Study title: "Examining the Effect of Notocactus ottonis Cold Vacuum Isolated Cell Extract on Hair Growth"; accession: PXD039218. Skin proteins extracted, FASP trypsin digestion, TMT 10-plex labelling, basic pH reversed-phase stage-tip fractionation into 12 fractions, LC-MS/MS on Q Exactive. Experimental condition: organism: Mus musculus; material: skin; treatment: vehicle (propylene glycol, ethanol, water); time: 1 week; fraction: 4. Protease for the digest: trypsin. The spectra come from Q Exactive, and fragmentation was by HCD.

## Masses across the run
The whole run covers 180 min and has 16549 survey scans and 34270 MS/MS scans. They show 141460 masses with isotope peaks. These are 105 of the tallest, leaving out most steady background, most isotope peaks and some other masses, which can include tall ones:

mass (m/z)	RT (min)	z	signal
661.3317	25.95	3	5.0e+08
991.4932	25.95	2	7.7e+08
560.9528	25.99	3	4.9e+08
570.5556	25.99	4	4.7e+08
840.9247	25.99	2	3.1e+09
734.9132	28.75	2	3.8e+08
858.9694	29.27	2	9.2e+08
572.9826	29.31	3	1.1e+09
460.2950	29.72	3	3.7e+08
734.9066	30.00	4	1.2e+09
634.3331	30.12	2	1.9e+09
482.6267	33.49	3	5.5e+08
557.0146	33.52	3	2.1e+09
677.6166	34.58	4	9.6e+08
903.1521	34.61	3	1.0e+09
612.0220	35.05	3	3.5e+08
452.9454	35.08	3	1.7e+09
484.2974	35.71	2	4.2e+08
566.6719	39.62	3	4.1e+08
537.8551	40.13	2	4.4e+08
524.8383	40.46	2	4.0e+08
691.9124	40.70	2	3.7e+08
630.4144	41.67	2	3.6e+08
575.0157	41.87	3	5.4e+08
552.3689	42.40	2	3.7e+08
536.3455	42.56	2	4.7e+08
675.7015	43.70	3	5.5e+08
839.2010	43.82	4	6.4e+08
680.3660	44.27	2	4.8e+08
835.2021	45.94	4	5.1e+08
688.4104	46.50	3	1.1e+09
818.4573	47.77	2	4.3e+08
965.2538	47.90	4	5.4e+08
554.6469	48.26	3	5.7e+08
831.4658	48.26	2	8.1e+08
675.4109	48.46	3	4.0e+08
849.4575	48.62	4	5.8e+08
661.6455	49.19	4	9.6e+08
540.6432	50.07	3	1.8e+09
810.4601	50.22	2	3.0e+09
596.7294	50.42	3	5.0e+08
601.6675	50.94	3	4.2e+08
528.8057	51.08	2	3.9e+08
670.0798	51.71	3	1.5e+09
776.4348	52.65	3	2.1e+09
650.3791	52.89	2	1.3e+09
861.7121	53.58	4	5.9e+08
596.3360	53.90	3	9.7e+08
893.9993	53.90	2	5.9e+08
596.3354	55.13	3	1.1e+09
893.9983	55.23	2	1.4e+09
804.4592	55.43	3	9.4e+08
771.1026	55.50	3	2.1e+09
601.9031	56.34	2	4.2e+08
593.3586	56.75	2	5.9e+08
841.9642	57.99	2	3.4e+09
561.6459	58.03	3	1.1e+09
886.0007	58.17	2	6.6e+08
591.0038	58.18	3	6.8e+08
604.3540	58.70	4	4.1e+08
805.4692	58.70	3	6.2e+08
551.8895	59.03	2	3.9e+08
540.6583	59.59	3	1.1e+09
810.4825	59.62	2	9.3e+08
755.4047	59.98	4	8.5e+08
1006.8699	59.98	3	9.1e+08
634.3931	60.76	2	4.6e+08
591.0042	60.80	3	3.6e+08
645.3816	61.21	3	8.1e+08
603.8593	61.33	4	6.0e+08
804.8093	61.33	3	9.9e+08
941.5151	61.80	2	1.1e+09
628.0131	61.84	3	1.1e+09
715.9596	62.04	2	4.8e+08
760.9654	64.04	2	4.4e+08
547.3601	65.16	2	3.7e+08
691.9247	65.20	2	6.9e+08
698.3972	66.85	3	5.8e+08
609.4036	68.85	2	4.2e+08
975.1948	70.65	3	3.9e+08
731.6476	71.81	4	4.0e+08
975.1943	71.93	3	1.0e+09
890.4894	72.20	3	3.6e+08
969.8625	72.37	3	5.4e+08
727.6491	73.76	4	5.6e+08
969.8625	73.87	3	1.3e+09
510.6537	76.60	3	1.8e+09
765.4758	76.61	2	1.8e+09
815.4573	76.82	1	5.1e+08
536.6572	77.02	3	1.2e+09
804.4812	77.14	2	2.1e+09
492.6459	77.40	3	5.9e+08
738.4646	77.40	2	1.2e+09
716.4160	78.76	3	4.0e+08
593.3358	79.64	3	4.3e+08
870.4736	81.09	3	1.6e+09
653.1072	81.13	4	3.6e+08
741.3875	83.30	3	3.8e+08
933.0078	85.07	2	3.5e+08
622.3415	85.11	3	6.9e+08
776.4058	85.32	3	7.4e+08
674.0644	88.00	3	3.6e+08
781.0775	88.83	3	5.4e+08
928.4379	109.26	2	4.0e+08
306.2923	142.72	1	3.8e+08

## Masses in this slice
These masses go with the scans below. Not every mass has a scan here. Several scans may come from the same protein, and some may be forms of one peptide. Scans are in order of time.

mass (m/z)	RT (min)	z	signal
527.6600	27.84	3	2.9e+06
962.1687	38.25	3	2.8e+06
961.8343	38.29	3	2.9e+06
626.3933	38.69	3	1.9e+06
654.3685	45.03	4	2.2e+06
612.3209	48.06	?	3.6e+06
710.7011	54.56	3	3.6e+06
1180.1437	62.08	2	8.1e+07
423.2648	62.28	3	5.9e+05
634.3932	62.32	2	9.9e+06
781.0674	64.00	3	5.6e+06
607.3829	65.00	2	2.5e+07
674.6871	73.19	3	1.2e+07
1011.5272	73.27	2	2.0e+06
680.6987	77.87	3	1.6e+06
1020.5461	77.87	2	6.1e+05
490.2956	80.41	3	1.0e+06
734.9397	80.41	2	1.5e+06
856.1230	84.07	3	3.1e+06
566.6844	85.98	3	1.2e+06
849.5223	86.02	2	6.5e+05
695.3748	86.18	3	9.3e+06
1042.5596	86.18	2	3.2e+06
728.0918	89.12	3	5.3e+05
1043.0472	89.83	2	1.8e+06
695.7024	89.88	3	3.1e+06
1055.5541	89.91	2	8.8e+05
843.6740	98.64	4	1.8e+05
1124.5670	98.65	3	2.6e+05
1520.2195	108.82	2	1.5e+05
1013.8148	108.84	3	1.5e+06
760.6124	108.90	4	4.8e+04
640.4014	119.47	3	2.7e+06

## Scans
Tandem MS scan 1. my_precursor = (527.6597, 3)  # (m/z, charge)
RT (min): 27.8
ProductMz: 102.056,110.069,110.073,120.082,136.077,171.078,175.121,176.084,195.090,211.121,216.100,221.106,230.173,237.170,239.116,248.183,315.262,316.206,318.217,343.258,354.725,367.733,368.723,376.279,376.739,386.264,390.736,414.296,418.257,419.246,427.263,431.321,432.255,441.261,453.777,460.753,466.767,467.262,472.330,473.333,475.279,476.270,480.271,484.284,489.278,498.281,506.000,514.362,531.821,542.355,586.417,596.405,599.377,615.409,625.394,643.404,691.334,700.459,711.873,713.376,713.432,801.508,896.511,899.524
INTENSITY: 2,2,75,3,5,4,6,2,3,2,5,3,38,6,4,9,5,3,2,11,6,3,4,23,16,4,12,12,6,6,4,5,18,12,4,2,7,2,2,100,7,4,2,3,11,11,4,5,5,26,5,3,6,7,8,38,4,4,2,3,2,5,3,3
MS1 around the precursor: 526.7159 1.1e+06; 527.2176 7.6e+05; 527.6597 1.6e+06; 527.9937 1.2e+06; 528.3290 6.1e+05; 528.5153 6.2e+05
Peptide call: (+229.16)-LAQTHTNIPK(+229.16)
Posterior probability: 99%
Alternatives: none in contention
Protein: Dipeptidase 1 (Dpep1, P31428, Mus musculus)
Ions assigned: 473.333 = y2; 110.073 = imm(H); 230.173 = cleaved tag; 643.404 = b4; 542.355 = b3; 376.279 = y1; 432.255 = b6-H2O 2+; 414.296 = b2; 441.261 = b6 2+; 390.736 = b5 2+; 343.258 = b1; 498.281 = b7 2+; 489.278 = b7-H2O 2+; 625.394 = b4-H2O; 615.409 = a4; 237.170 = y2 2+; 586.417 = y3; 216.100 = internal-TN; 514.362 = a3; 315.262 = a1; 801.508 = y5; 239.116 = internal-TH; 700.459 = y4; 221.106 = internal-TH-H2O; 211.121 = internal-TH-CO

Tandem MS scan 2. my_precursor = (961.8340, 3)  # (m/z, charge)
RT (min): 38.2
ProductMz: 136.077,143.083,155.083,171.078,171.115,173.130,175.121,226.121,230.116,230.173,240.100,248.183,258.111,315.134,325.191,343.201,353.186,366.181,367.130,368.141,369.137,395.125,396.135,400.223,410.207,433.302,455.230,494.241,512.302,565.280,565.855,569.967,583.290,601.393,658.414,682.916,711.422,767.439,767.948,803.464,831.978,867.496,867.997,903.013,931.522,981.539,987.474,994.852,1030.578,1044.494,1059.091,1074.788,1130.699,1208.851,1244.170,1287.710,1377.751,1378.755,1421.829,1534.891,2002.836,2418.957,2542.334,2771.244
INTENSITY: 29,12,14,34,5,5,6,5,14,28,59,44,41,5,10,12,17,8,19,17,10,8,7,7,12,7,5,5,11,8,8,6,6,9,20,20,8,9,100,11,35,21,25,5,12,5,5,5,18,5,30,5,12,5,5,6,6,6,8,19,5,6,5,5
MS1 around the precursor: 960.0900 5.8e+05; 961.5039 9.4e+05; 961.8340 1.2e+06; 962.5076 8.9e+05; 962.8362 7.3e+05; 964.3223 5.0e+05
Peptide call: unassigned

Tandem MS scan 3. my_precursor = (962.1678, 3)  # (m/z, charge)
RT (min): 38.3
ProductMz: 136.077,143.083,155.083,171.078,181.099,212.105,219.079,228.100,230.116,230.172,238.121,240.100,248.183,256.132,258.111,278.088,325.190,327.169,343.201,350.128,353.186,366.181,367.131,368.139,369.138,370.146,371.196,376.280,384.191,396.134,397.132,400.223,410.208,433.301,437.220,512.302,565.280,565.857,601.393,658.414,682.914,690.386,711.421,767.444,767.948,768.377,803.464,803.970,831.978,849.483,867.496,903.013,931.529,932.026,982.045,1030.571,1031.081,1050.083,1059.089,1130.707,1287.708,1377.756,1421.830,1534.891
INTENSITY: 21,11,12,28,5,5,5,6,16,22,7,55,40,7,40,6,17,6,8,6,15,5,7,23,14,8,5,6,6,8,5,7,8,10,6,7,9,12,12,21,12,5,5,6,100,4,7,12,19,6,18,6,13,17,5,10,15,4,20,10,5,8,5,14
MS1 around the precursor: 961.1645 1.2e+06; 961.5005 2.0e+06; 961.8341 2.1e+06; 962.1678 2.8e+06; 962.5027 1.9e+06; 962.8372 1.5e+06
Peptide call: no peptide assigned

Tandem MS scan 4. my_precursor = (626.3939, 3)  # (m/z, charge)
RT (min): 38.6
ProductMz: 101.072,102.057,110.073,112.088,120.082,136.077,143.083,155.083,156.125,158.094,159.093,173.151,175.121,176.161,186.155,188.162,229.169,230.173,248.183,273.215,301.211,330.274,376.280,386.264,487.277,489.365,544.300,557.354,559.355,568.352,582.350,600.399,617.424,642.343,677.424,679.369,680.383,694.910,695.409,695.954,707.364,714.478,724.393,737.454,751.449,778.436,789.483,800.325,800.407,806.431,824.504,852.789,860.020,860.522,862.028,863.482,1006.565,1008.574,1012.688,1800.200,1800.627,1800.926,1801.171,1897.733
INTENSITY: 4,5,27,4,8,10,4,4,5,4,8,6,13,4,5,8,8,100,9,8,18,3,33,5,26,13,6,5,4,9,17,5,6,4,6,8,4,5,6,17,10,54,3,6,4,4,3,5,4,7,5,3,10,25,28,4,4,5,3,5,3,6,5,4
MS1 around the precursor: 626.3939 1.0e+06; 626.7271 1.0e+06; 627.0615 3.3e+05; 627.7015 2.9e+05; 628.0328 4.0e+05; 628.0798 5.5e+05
Peptide call: (+229.16)-AADGYVK(+229.16)PQIK(+229.16)
Posterior probability: 99%
Alternatives: none in contention
Protein: Signal transducer and activator of transcription 5B (Stat5b, P42232, Mus musculus)
Ions assigned: 230.173 = cleaved tag; 714.478 = y4; 376.280 = y1; 487.277 = b3; 301.211 = b1; 582.350 = b7 2+; 695.954 = y8 2+; 489.365 = y2; 136.077 = imm(Y); 707.364 = b5; 679.369 = a5; 273.215 = a1; 806.431 = b6; 695.409 = b9 2+ isotope; 677.424 = internal-GYVK(+229.16); 617.424 = y3; 544.300 = b4; 600.399 = y3-NH3; 694.910 = b9 2+; 778.436 = a6; 751.449 = b10 2+; 101.072 = imm(Q)

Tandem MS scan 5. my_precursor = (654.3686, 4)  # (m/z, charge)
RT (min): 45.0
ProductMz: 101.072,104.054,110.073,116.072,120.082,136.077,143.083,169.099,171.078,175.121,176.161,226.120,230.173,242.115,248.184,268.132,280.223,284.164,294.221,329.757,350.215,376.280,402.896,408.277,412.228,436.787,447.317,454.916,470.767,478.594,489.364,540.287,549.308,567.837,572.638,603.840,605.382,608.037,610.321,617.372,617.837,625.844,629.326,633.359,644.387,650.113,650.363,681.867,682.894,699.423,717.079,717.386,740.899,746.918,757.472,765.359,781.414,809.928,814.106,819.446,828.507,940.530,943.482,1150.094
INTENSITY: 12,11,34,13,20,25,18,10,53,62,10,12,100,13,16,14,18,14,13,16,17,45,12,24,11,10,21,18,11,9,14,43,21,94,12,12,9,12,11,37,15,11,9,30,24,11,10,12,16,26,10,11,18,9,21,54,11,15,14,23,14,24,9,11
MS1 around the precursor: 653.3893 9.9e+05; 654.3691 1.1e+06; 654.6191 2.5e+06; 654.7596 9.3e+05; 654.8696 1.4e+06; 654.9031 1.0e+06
Peptide call: (+229.16)-K(+229.16)VEGFDMVQK(+229.16)PSNYER
Posterior probability: 99%
Alternatives: none in contention
Protein: Perilipin-2 (Plin2, P43883, Mus musculus)
Ions assigned: 230.173 = cleaved tag; 567.837 = b6 2+; 175.121 = y1; 765.359 = y6; 617.372 = b10 3+; 633.359 = b7 2+; 136.077 = imm(Y); 408.277 = b3 2+; 120.082 = imm(F); 740.899 = y10 2+; 682.894 = b8 2+; 294.221 = b1 2+; 101.072 = imm(Q); 104.054 = imm(M); 650.113 = parent-NH3 4+; 625.844 = y8 2+; 650.363 = parent-NH3 4+ isotope; 436.787 = b4 2+; 746.918 = b9 2+

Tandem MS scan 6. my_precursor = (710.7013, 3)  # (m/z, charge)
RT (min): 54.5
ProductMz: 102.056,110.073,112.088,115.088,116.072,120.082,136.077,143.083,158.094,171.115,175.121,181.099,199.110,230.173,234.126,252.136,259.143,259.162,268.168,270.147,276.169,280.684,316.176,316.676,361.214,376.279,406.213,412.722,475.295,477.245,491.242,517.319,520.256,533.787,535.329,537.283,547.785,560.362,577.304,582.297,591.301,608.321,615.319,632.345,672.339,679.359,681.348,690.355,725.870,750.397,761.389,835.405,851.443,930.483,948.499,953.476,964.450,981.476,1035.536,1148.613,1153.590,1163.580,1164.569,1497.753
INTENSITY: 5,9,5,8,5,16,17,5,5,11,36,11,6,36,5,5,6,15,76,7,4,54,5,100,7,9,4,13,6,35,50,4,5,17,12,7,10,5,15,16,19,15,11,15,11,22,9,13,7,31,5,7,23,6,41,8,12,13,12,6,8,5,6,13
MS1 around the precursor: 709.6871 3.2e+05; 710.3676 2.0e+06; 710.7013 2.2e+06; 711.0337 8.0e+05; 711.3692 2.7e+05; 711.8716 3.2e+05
Peptide call: (+229.16)-MRN(+0.98)GYELSPTAAANFTR at M+1
Posterior probability: 90%
Alternatives: none in contention
Protein: Proteasome subunit beta type-2 (Psmb2, Q9R1P3, Mus musculus)
Ions assigned: 316.676 = b3 2+; 491.242 = b6 2+; 948.499 = y9; 175.121 = y1; 230.173 = cleaved tag; 750.397 = y7; 851.443 = y8; 679.359 = y6; 591.301 = b8 2+; 136.077 = imm(Y); 582.297 = b8-H2O 2+; 120.082 = imm(F); 632.345 = b3; 608.321 = y5; 259.162 = b2 2+; 981.476 = b6; 1497.753 = y14; 690.355 = b10 2+; 964.450 = b6-NH3; 1035.536 = y10; 615.319 = b3-NH3; 171.115 = internal-PT-CO; 672.339 = b4-NH3; 181.099 = internal-PT-H2O; 547.785 = b7 2+; 681.348 = b10-H2O 2+; 115.088 = internal-AA-CO; 953.476 = a6; 537.283 = y4; 361.214 = b1; 270.147 = internal-PTA; 835.405 = b5-NH3; 725.870 = b11 2+; 199.110 = internal-PT; 1148.613 = y11; 259.143 = y2-NH3; 930.483 = y9-H2O; 1164.569 = b8-NH3; 143.083 = internal-AA; 158.094 = y1-NH3; 102.056 = imm(E); 761.389 = b12 2+; 520.256 = y4-NH3; 1163.580 = b8-H2O; 112.088 = imm(R-NH3); 252.136 = internal-PTA-H2O; 276.169 = y2; 517.319 = b2; 406.213 = y3-NH3

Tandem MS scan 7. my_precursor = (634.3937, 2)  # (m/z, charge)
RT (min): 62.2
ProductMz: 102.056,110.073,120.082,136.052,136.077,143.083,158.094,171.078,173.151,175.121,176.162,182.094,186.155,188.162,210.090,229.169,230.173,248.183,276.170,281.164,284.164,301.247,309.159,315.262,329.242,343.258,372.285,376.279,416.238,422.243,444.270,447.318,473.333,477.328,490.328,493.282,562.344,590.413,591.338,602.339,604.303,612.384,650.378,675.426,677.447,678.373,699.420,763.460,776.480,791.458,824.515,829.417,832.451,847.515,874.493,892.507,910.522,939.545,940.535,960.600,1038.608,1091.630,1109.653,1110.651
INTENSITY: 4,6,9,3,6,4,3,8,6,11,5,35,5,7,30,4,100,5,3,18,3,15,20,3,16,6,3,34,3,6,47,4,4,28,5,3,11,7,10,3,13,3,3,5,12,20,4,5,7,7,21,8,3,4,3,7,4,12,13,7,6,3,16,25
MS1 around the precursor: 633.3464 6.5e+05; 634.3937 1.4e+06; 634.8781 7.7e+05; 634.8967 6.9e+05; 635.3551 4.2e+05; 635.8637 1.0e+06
Peptide call: (+229.16)-VDFSITK(+229.16)
Posterior probability: 99%
Alternatives: none in contention
Protein: Transformer-2 protein homolog beta (Tra2b, P62996, Mus musculus)
Ions assigned: 230.173 = cleaved tag; 444.270 = b2; 376.279 = y1; 477.328 = y2; 824.515 = y5; 678.373 = b4; 329.242 = b1; 301.247 = a1; 939.545 = y6; 677.447 = y4; 591.338 = b3; 120.082 = imm(F); 590.413 = y3; 791.458 = b5; 892.507 = b6; 763.460 = a5; 650.378 = a4; 874.493 = b6-H2O

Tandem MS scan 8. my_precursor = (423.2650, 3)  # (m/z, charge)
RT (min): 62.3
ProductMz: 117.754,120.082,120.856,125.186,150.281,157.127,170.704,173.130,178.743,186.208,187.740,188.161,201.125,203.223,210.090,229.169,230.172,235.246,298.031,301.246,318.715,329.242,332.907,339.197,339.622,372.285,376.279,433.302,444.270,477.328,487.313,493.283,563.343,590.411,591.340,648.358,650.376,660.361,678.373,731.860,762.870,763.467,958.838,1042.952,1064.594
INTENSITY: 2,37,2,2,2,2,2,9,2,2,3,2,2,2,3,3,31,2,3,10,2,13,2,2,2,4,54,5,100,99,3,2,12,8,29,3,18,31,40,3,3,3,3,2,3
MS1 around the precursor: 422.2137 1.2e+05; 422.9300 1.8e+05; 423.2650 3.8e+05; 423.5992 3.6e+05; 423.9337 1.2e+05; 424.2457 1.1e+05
Same neutral mass as scan 7, at another charge and at about the same time. Recurring here: that scan's b1, b2, b3, b4, y1, y2 and y3.
Peptide call: (+229.16)-VDFSITK(+229.16)
Posterior probability: 99%
Alternatives: none in contention
Protein: Transformer-2 protein homolog beta (Tra2b, P62996, Mus musculus)
Ions assigned: 444.270 = b2; 477.328 = y2; 376.279 = y1; 678.373 = b4; 120.082 = imm(F); 230.172 = cleaved tag; 660.361 = b4-H2O; 591.340 = b3; 650.376 = a4; 329.242 = b1; 563.343 = a3; 301.246 = a1; 173.130 = internal-SI-CO; 590.411 = y3; 201.125 = internal-SI

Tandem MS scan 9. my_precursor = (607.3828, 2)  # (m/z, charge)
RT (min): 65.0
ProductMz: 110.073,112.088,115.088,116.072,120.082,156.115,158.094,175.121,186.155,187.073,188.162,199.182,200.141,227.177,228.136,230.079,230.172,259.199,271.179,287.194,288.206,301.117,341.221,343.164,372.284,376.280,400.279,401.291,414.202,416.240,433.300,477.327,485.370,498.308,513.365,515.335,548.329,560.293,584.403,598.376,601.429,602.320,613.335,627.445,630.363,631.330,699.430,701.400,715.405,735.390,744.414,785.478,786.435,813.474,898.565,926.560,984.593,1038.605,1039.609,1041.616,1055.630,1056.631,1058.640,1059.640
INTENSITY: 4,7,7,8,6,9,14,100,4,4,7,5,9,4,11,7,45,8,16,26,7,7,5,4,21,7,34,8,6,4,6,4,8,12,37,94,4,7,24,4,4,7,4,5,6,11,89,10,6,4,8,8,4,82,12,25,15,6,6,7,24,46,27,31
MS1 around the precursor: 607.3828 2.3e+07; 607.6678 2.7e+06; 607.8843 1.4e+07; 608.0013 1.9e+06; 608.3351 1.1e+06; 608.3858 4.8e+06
Peptide call: (+229.16)-GLLADNLIR
Posterior probability: 99%
Alternatives: none in contention
Protein: Dipeptidase 1 (Dpep1, P31428, Mus musculus)
Ions assigned: 175.121 = y1; 515.335 = y4; 699.430 = b5; 813.474 = b6; 230.172 = cleaved tag; 513.365 = b3; 400.279 = b2; 287.194 = b1; 926.560 = b7; 584.403 = b4; 372.284 = a2; 271.179 = y2-NH3; 158.094 = y1-NH3; 498.308 = y4-NH3; 898.565 = a7; 228.136 = internal-NL; 701.400 = y6; 200.141 = internal-NL-CO; 785.478 = a6; 485.370 = a3; 401.291 = y3; 259.199 = a1; 288.206 = y2; 230.079 = internal-DN; 112.088 = imm(R-NH3); 301.117 = internal-ADN; 630.363 = y5; 414.202 = internal-LADN; 199.182 = internal-LL-CO; 341.221 = internal-NLI; 343.164 = internal-DNL; 187.073 = internal-AD; 613.335 = y5-NH3; 227.177 = internal-LL; 598.376 = parent-H2O 2+

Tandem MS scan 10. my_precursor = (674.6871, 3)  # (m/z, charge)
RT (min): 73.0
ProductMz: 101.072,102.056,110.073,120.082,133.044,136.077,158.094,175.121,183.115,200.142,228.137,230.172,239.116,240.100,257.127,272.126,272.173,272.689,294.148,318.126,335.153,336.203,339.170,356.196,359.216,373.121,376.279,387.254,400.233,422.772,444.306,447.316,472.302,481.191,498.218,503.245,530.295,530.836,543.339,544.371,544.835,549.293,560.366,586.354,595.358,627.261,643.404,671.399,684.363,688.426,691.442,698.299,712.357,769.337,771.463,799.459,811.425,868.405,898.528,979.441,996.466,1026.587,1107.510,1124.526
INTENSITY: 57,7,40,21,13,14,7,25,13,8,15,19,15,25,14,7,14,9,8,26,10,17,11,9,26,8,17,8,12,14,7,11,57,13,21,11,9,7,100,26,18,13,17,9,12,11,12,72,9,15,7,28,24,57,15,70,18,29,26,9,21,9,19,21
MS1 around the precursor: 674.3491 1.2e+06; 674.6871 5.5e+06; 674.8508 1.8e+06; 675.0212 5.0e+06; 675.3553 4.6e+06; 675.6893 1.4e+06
Peptide call: (+229.16)-ELAQQVQQVAAEYC(+57.02)R
Posterior probability: 99%
Alternatives: none in contention
Protein: Probable ATP-dependent RNA helicase DDX5 (Ddx5, Q61656, Mus musculus)
Ions assigned: 543.339 = b3; 671.399 = b4; 799.459 = b5; 769.337 = y6; 472.302 = b2; 101.072 = imm(Q); 868.405 = y7; 698.299 = y5; 318.126 = y2-NH3; 898.528 = b6; 359.216 = b1; 175.121 = y1; 996.466 = y8; 498.218 = y3; 1124.526 = y9; 230.172 = cleaved tag; 771.463 = a5; 228.137 = internal-QV; 257.127 = internal-QQ; 136.077 = imm(Y); 133.044 = imm(C(cam)); 481.191 = y3-NH3; 643.404 = a4; 627.261 = y4; 335.153 = y2; 1026.587 = b7; 356.196 = internal-QQV; 979.441 = y8-NH3; 200.142 = internal-QV-CO; 272.126 = internal-AAE; 444.306 = a2; 102.056 = imm(E); 158.094 = y1-NH3

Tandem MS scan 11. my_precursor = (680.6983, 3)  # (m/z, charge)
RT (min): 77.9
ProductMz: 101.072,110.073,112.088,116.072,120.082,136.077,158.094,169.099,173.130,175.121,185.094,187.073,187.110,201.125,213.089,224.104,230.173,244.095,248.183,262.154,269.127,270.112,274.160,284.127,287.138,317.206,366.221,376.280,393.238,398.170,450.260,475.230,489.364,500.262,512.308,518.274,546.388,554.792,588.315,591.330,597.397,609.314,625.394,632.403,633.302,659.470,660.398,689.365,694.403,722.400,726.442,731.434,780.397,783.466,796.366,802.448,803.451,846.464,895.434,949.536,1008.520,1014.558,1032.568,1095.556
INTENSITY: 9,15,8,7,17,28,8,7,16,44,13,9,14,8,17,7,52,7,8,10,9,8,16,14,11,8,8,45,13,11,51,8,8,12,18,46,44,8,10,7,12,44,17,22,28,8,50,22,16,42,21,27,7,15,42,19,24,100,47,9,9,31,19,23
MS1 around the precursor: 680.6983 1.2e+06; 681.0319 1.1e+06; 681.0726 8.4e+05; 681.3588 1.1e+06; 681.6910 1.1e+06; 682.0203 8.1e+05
Peptide call: (+229.16)-YGPIADVSIVYDQQSR
Posterior probability: 99%
Alternatives: none in contention
Protein: Transformer-2 protein homolog beta (Tra2b, P62996, Mus musculus)
Ions assigned: 846.464 = b6; 230.173 = cleaved tag; 450.260 = b2; 660.398 = b4; 895.434 = y7; 518.274 = y4; 175.121 = y1; 796.366 = y6; 1014.558 = b8-H2O; 633.302 = y5; 136.077 = imm(Y); 731.434 = b5; 1095.556 = y9; 632.403 = a4; 1032.568 = b8; 173.130 = internal-SI-CO; 187.110 = internal-VS; 393.238 = b1; 500.262 = y4-H2O; 262.154 = y2; 187.073 = internal-AD; 1008.520 = y8; 101.072 = imm(Q); 201.125 = internal-SI; 112.088 = imm(R-NH3); 158.094 = y1-NH3; 244.095 = internal-DQ; 169.099 = internal-VS-H2O

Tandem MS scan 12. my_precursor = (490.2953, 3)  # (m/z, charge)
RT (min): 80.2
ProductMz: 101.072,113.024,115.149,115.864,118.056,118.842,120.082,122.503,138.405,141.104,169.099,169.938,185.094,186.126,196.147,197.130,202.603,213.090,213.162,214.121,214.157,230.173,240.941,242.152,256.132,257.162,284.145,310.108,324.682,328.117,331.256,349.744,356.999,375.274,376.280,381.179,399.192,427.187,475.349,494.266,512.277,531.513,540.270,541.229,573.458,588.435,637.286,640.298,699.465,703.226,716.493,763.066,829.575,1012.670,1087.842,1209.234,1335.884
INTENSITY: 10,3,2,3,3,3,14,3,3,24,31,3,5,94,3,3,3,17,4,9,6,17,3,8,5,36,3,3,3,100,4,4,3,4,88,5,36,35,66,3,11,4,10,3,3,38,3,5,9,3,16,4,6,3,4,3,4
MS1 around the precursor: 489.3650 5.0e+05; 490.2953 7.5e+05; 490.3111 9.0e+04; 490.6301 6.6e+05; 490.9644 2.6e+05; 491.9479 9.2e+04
Peptide call: NVPDDVLQLVK(+229.16)
Posterior probability: 99%
Alternatives: none in contention
Protein: Dipeptidase 1 (Dpep1, P31428, Mus musculus)
Ions assigned: 328.117 = internal-PDD; 186.126 = a2; 376.280 = y1; 475.349 = y2; 588.435 = y3; 427.187 = internal-VPDD; 213.090 = internal-PD; 230.173 = cleaved tag; 716.493 = y4; 101.072 = imm(Q); 540.270 = internal-PDDVL; 699.465 = y4-NH3; 214.121 = b2; 242.152 = internal-LQ; 214.157 = internal-LQ-CO; 829.575 = y5; 640.298 = b6; 185.094 = internal-PD-CO; 213.162 = internal-VL; 541.229 = b5; 197.130 = internal-VP

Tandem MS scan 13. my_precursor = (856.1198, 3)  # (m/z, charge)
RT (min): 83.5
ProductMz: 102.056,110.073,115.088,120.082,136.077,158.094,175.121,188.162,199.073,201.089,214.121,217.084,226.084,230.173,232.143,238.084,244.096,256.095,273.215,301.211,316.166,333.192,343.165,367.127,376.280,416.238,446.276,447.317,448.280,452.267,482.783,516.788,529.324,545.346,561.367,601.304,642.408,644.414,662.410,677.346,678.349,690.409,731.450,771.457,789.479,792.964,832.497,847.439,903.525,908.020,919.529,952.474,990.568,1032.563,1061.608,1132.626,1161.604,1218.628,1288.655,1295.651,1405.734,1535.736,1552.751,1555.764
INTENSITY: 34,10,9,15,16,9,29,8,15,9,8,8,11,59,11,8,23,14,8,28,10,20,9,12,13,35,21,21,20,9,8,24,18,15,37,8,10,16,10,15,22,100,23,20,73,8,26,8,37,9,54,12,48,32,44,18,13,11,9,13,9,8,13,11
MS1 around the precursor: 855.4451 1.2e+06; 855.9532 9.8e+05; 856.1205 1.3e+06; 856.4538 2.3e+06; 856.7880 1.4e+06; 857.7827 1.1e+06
Peptide call: (+229.16)-AFLEVNEEGSEAAASTSVVITGR
Posterior probability: 99%
Alternatives: none in contention
Protein: Antithrombin-III (Serpinc1, P32261, Mus musculus)
Ions assigned: 690.409 = b4; 789.479 = b5; 230.173 = cleaved tag; 919.529 = y9; 990.568 = y10; 1061.608 = y11; 561.367 = b3; 903.525 = b6; 102.056 = imm(E); 1032.563 = b7; 175.121 = y1; 301.211 = b1; 832.497 = y8; 731.450 = y7; 244.096 = internal-NE; 446.276 = y4; 448.280 = b2; 333.192 = y3; 644.414 = y6; 545.346 = y5; 199.073 = internal-SE-H2O; 120.082 = imm(F); 1161.604 = b8; 1218.628 = b9; 232.143 = y2; 226.084 = internal-NE-H2O; 662.410 = a4; 316.166 = y3-NH3; 201.089 = internal-EA; 343.165 = internal-EVN; 1405.734 = y15; 158.094 = y1-NH3; 214.121 = internal-VN; 273.215 = a1; 217.084 = internal-SE

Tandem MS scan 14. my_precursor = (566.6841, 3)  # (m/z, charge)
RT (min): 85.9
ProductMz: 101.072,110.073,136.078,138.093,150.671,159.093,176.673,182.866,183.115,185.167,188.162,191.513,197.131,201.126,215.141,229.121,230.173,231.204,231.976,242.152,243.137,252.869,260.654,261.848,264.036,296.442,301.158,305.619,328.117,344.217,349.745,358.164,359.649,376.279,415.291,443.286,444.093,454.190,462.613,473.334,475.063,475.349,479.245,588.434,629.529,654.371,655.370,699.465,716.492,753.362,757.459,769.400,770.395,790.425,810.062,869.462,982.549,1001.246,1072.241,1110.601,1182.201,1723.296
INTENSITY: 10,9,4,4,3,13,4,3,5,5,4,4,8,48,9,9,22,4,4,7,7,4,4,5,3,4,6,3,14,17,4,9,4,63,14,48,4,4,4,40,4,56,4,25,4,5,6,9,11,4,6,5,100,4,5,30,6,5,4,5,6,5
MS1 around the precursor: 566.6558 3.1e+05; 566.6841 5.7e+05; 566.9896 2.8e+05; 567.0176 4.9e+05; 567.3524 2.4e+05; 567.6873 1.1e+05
Against scan 12, the neutral mass is about 229.17 Da heavier. Shared peaks include that scan's y1, y2, y3 and y4. Moved by the same mass: that scan's b2 to 443.286, b5 to 770.395, b6 to 869.462.
Peptide call: (+229.16)-NVPDDVLQLVK(+229.16)
Posterior probability: 99%
Alternatives: none in contention
Protein: Dipeptidase 1 (Dpep1, P31428, Mus musculus)
Ions assigned: 770.395 = b5; 376.279 = y1; 475.349 = y2; 443.286 = b2; 869.462 = b6; 588.434 = y3; 230.173 = cleaved tag; 344.217 = b1; 328.117 = internal-PDD; 415.291 = y5 2+; 716.492 = y4; 101.072 = imm(Q); 699.465 = y4-NH3; 197.131 = internal-VP; 242.152 = internal-LQ; 655.370 = b4; 982.549 = b7; 1110.601 = b8; 753.362 = b5-NH3

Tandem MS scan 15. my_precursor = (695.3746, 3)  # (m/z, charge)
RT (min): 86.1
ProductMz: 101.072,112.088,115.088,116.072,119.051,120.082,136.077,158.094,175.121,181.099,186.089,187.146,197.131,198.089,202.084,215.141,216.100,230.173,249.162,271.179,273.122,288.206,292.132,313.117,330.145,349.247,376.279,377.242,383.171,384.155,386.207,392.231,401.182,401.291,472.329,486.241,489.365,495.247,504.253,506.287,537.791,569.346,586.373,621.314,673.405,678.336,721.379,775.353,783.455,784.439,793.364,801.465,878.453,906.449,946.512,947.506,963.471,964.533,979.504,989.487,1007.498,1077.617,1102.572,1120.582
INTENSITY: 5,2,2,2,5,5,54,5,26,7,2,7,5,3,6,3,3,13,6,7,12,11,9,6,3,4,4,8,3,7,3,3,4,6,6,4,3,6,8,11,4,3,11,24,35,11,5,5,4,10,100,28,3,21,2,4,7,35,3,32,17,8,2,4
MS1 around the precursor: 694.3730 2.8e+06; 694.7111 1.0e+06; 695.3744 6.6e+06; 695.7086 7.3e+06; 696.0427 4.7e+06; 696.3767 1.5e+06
Peptide call: (+229.16)-FEDGDLTLYQSNAILR
Posterior probability: 99%
Alternatives: none in contention
Protein: Glutathione S-transferase P 1 (Gstp1, P19157, Mus musculus) (or a close relative)
Ions assigned: 793.364 = b5; 136.077 = imm(Y); 964.533 = y8; 673.405 = y6; 989.487 = b7-H2O; 801.465 = y7; 175.121 = y1; 621.314 = b3; 906.449 = b6; 1007.498 = b7; 230.173 = cleaved tag; 273.122 = internal-SNA; 678.336 = b4; 506.287 = b2; 288.206 = y2; 586.373 = y5; 784.439 = y7-NH3; 292.132 = internal-YQ; 1077.617 = y9; 377.242 = b1; 271.179 = y2-NH3; 187.146 = internal-LT-CO; 472.329 = y4; 401.291 = y3; 202.084 = internal-SN; 120.082 = imm(F); 101.072 = imm(Q); 158.094 = y1-NH3; 197.131 = internal-LT-H2O; 775.353 = b5-H2O; 783.455 = y7-H2O; 401.182 = internal-QSNA; 349.247 = a1; 1120.582 = b8; 947.506 = y8-NH3; 979.504 = a7; 392.231 = y7-H2O 2+; 215.141 = internal-LT; 878.453 = a6; 216.100 = internal-QS; 330.145 = internal-QSN; 386.207 = internal-SNAI; 198.089 = internal-QS-H2O; 569.346 = y5-NH3; 112.088 = imm(R-NH3); 186.089 = internal-NA; 1102.572 = b8-H2O; 946.512 = y8-H2O

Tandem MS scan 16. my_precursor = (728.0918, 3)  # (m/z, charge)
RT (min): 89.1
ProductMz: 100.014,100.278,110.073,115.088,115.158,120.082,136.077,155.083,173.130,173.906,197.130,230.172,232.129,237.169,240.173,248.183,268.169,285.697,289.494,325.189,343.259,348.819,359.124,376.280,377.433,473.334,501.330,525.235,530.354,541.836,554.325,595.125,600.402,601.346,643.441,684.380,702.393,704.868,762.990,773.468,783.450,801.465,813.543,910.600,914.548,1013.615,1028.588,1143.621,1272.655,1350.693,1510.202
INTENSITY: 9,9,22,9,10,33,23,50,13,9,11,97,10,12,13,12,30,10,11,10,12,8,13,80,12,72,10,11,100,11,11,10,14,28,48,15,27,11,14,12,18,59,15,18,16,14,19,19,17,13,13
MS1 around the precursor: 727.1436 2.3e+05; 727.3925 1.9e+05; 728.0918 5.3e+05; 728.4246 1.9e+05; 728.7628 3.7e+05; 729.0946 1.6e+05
Peptide call: (+229.16)-ELETVLNDEPGLLGPK(+229.16)
Posterior probability: 99%
Alternatives: none in contention
Protein: Nck-associated protein 1-like (Nckap1l, Q8K1X4, Mus musculus)
Ions assigned: 530.354 = y3; 230.172 = cleaved tag; 376.280 = y1; 473.334 = y2; 801.465 = b5; 155.083 = internal-PG; 643.441 = y4; 268.169 = internal-PGL; 601.346 = b3; 702.393 = b4; 1143.621 = b8; 1028.588 = b7; 783.450 = b5-H2O; 910.600 = y7; 1272.655 = b9; 914.548 = b6; 813.543 = y6; 684.380 = b4-H2O; 359.124 = internal-NDE; 237.169 = y2 2+; 773.468 = a5

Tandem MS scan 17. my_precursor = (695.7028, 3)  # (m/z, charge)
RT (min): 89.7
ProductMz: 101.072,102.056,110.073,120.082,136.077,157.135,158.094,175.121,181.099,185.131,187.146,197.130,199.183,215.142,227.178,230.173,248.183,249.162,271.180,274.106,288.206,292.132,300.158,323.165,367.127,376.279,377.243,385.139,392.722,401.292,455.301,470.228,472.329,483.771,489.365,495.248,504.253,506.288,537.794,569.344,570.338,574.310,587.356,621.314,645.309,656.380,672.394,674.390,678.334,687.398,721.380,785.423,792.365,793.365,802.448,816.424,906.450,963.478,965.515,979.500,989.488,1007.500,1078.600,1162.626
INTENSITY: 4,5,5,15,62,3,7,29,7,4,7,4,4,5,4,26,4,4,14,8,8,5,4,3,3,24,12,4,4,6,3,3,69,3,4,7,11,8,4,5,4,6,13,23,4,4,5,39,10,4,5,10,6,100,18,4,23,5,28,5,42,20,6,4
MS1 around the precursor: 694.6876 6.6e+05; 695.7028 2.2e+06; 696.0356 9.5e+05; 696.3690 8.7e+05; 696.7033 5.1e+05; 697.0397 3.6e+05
Against scan 15, the neutral mass is about 0.98 Da heavier. The peaks in common include scan 15's b4, b5, b6, b7, y1, y2, y3 and y4. Shifted by that mass: scan 15's y5 to 587.356, y6 to 674.390, y7 to 802.448, y8 to 965.515, y9 to 1078.600.
Peptide call: (+229.16)-FEDGDLTLYQSN(+0.98)AILR
Posterior probability: 99%
Alternatives: none in contention
Protein: Glutathione S-transferase P 1 (Gstp1, P19157, Mus musculus) (or a close relative)
Ions assigned: 793.365 = b5; 472.329 = y4; 136.077 = imm(Y); 989.488 = b7-H2O; 674.390 = y6; 175.121 = y1; 965.515 = y8; 230.173 = cleaved tag; 906.450 = b6; 621.314 = b3; 1007.500 = b7; 802.448 = y7; 120.082 = imm(F); 271.180 = y2-NH3; 587.356 = y5; 377.243 = b1; 678.334 = b4; 785.423 = y7-NH3; 288.206 = y2; 506.288 = b2; 274.106 = internal-SN(+0.98)A; 187.146 = internal-LT-CO; 158.094 = y1-NH3; 401.292 = y3; 1078.600 = y9; 102.056 = imm(E); 292.132 = internal-YQ; 979.500 = a7; 215.142 = internal-LT; 197.130 = internal-LT-H2O; 300.158 = internal-N(+0.98)AI; 101.072 = imm(Q); 392.722 = y7-H2O 2+; 656.380 = y6-H2O; 227.178 = internal-IL; 199.183 = internal-IL-CO; 185.131 = internal-AI; 1162.626 = y10-NH3; 157.135 = internal-AI-CO; 455.301 = y4-NH3

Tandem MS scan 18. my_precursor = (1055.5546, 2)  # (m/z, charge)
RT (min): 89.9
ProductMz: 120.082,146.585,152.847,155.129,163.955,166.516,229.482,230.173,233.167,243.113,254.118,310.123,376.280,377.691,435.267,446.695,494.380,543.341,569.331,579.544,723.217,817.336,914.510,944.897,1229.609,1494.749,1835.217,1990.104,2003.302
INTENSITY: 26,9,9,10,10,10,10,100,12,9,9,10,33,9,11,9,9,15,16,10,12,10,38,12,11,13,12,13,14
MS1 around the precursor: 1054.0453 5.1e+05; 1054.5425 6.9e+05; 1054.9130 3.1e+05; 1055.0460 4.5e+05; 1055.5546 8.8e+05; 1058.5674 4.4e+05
Peptide call: unassigned

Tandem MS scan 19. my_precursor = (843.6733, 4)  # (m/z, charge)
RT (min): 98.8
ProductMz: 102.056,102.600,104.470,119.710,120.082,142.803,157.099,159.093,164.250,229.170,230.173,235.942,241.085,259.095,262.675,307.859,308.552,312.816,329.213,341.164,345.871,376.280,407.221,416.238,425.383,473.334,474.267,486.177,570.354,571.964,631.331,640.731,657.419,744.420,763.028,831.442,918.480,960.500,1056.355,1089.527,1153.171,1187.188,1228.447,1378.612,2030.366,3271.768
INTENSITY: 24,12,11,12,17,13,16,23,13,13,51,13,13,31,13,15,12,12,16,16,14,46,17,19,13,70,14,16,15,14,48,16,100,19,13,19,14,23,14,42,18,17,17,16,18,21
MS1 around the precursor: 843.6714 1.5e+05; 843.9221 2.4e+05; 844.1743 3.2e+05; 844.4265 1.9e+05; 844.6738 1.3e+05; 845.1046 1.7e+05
Peptide call: (+229.16)-ADQSISEEPGWEEEEEELEGIVPSPK(+229.16)
Posterior probability: 90%
Alternatives: none in contention
Protein: BSD domain-containing protein 1 (Bsdc1, Q80Y55, Mus musculus)
Ions assigned: 657.419 = y4; 473.334 = y2; 230.173 = cleaved tag; 631.331 = b4; 376.280 = y1; 1089.527 = b8; 259.095 = internal-EE; 102.056 = imm(E); 159.093 = imm(W); 960.500 = b7; 416.238 = b2; 831.442 = b6; 744.420 = b5; 341.164 = internal-PGW; 329.213 = y4 2+; 241.085 = internal-EE-H2O

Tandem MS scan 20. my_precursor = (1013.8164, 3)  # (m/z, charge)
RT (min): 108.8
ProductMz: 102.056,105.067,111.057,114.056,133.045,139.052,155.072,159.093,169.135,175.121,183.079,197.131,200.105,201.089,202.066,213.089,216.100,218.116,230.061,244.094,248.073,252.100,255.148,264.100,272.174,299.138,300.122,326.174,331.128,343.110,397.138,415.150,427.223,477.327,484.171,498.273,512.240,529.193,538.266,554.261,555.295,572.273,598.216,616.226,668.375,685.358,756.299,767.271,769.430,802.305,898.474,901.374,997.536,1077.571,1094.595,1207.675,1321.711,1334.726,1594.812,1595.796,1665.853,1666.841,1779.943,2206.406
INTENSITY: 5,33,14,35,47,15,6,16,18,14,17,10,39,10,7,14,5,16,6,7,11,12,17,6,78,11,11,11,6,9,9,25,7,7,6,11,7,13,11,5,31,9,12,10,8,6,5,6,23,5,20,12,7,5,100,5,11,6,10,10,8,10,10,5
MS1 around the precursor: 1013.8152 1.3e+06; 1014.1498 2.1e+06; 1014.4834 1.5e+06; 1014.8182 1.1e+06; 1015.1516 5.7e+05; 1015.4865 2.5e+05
Peptide call: (+42.01)-ASC(+57.02)PDSDNSWVLAGSENLPVETLGPEPR
Posterior probability: 99%
Alternatives: none in contention
Protein: Pre-B-cell leukemia transcription factor-interacting protein 1 (Pbxip1, Q3TVI8, Mus musculus)
Ions assigned: 1094.595 = y10; 272.174 = y2; 133.045 = imm(C(cam)); 114.056 = b1; 555.295 = y5; 415.150 = internal-PDSD; 769.430 = y7; 898.474 = y8; 169.135 = internal-PV-CO; 255.148 = y2-NH3; 183.079 = b2-H2O; 159.093 = imm(W); 213.089 = internal-PD; 175.121 = y1; 529.193 = internal-PDSDN; 300.122 = internal-PDS; 326.174 = y6-NH3 2+; 248.073 = internal-SC(+57.02); 498.273 = y4; 1321.711 = y12; 538.266 = y5-NH3; 201.089 = b2; 197.131 = internal-PV; 616.226 = internal-PDSDNS; 1594.812 = y15; 343.110 = b3-H2O; 668.375 = y6; 1665.853 = y16; 244.094 = internal-EN; 427.223 = internal-PVET; 997.536 = y9; 331.128 = internal-SEN; 230.061 = internal-SC(+57.02)-H2O; 216.100 = internal-AGS; 1207.675 = y11; 1077.571 = y10-NH3; 102.056 = imm(E)

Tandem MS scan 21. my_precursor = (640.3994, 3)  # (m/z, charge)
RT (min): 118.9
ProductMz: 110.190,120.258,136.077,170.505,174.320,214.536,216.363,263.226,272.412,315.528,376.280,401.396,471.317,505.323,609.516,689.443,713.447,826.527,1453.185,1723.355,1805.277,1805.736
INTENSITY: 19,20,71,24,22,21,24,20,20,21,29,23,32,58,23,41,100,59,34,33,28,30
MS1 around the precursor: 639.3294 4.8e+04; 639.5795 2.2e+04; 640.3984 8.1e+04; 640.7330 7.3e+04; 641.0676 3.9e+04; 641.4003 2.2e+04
Peptide call: (+229.16)-QLLELYLQALEK(+229.16)
Posterior probability: 99%
Alternatives: none in contention
Protein: DNA fragmentation factor subunit alpha (Dffa, O54786, Mus musculus)
Ions assigned: 713.447 = b4; 136.077 = imm(Y); 826.527 = b5; 505.323 = y2; 689.443 = y4; 471.317 = b2; 376.280 = y1

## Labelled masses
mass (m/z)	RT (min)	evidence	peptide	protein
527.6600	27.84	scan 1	(+229.16)-LAQTHTNIPK(+229.16)	Dpep1
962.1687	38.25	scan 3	unassigned	-
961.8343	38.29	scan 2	unassigned	-
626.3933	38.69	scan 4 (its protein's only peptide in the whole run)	(+229.16)-AADGYVK(+229.16)PQIK(+229.16)	Stat5b (rests on one peptide)
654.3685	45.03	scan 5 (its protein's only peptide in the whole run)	(+229.16)-K(+229.16)VEGFDMVQK(+229.16)PSNYER	Plin2 (rests on one peptide)
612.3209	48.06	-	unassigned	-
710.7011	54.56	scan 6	(+229.16)-MRN(+0.98)GYELSPTAAANFTR at M+1	Psmb2
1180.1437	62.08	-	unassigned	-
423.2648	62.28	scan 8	(+229.16)-VDFSITK(+229.16)	Tra2b
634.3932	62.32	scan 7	(+229.16)-VDFSITK(+229.16)	Tra2b
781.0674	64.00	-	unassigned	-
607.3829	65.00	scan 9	(+229.16)-GLLADNLIR	Dpep1
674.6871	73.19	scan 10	(+229.16)-ELAQQVQQVAAEYC(+57.02)R	Ddx5
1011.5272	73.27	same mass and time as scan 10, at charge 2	(+229.16)-ELAQQVQQVAAEYC(+57.02)R	Ddx5
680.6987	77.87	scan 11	(+229.16)-YGPIADVSIVYDQQSR	Tra2b
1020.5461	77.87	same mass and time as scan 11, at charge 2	(+229.16)-YGPIADVSIVYDQQSR	Tra2b
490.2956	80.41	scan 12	NVPDDVLQLVK(+229.16)	Dpep1
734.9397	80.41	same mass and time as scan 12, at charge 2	NVPDDVLQLVK(+229.16)	Dpep1
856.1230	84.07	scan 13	(+229.16)-AFLEVNEEGSEAAASTSVVITGR	Serpinc1
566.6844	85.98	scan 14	(+229.16)-NVPDDVLQLVK(+229.16)	Dpep1
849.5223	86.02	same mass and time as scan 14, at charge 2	(+229.16)-NVPDDVLQLVK(+229.16)	Dpep1
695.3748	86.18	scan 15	(+229.16)-FEDGDLTLYQSNAILR	Gstp1 (or a close relative)
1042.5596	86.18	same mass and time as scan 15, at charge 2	(+229.16)-FEDGDLTLYQSNAILR	Gstp1 (or a close relative)
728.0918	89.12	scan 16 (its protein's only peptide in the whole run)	(+229.16)-ELETVLNDEPGLLGPK(+229.16)	Nckap1l (rests on one peptide)
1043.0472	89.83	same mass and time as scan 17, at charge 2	(+229.16)-FEDGDLTLYQSN(+0.98)AILR	Gstp1 (or a close relative)
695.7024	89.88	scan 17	(+229.16)-FEDGDLTLYQSN(+0.98)AILR	Gstp1 (or a close relative)
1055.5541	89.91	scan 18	unassigned	-
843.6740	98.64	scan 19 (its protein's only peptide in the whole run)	(+229.16)-ADQSISEEPGWEEEEEELEGIVPSPK(+229.16)	Bsdc1 (rests on one peptide)
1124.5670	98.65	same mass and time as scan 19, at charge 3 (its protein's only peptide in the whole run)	(+229.16)-ADQSISEEPGWEEEEEELEGIVPSPK(+229.16)	Bsdc1 (rests on one peptide)
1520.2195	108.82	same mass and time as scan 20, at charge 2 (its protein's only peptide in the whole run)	(+42.01)-ASC(+57.02)PDSDNSWVLAGSENLPVETLGPEPR	Pbxip1 (rests on one peptide)
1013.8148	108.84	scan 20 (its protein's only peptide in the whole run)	(+42.01)-ASC(+57.02)PDSDNSWVLAGSENLPVETLGPEPR	Pbxip1 (rests on one peptide)
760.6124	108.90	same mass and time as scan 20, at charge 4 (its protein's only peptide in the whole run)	(+42.01)-ASC(+57.02)PDSDNSWVLAGSENLPVETLGPEPR	Pbxip1 (rests on one peptide)
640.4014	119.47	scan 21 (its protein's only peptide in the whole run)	(+229.16)-QLLELYLQALEK(+229.16)	Dffa (rests on one peptide)

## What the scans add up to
- Scans 1, 9, 12 and 14: 3 peptides of Dipeptidase 1 (Dpep1, P31428, Mus musculus). These scans cover residues 61-70, 247-257 and 340-348 of its 410 residues.
- Scans 7, 8 and 11: 2 peptides of Transformer-2 protein homolog beta (Tra2b, P62996, Mus musculus). These scans cover residues 141-156 and 191-197 of its 288 residues.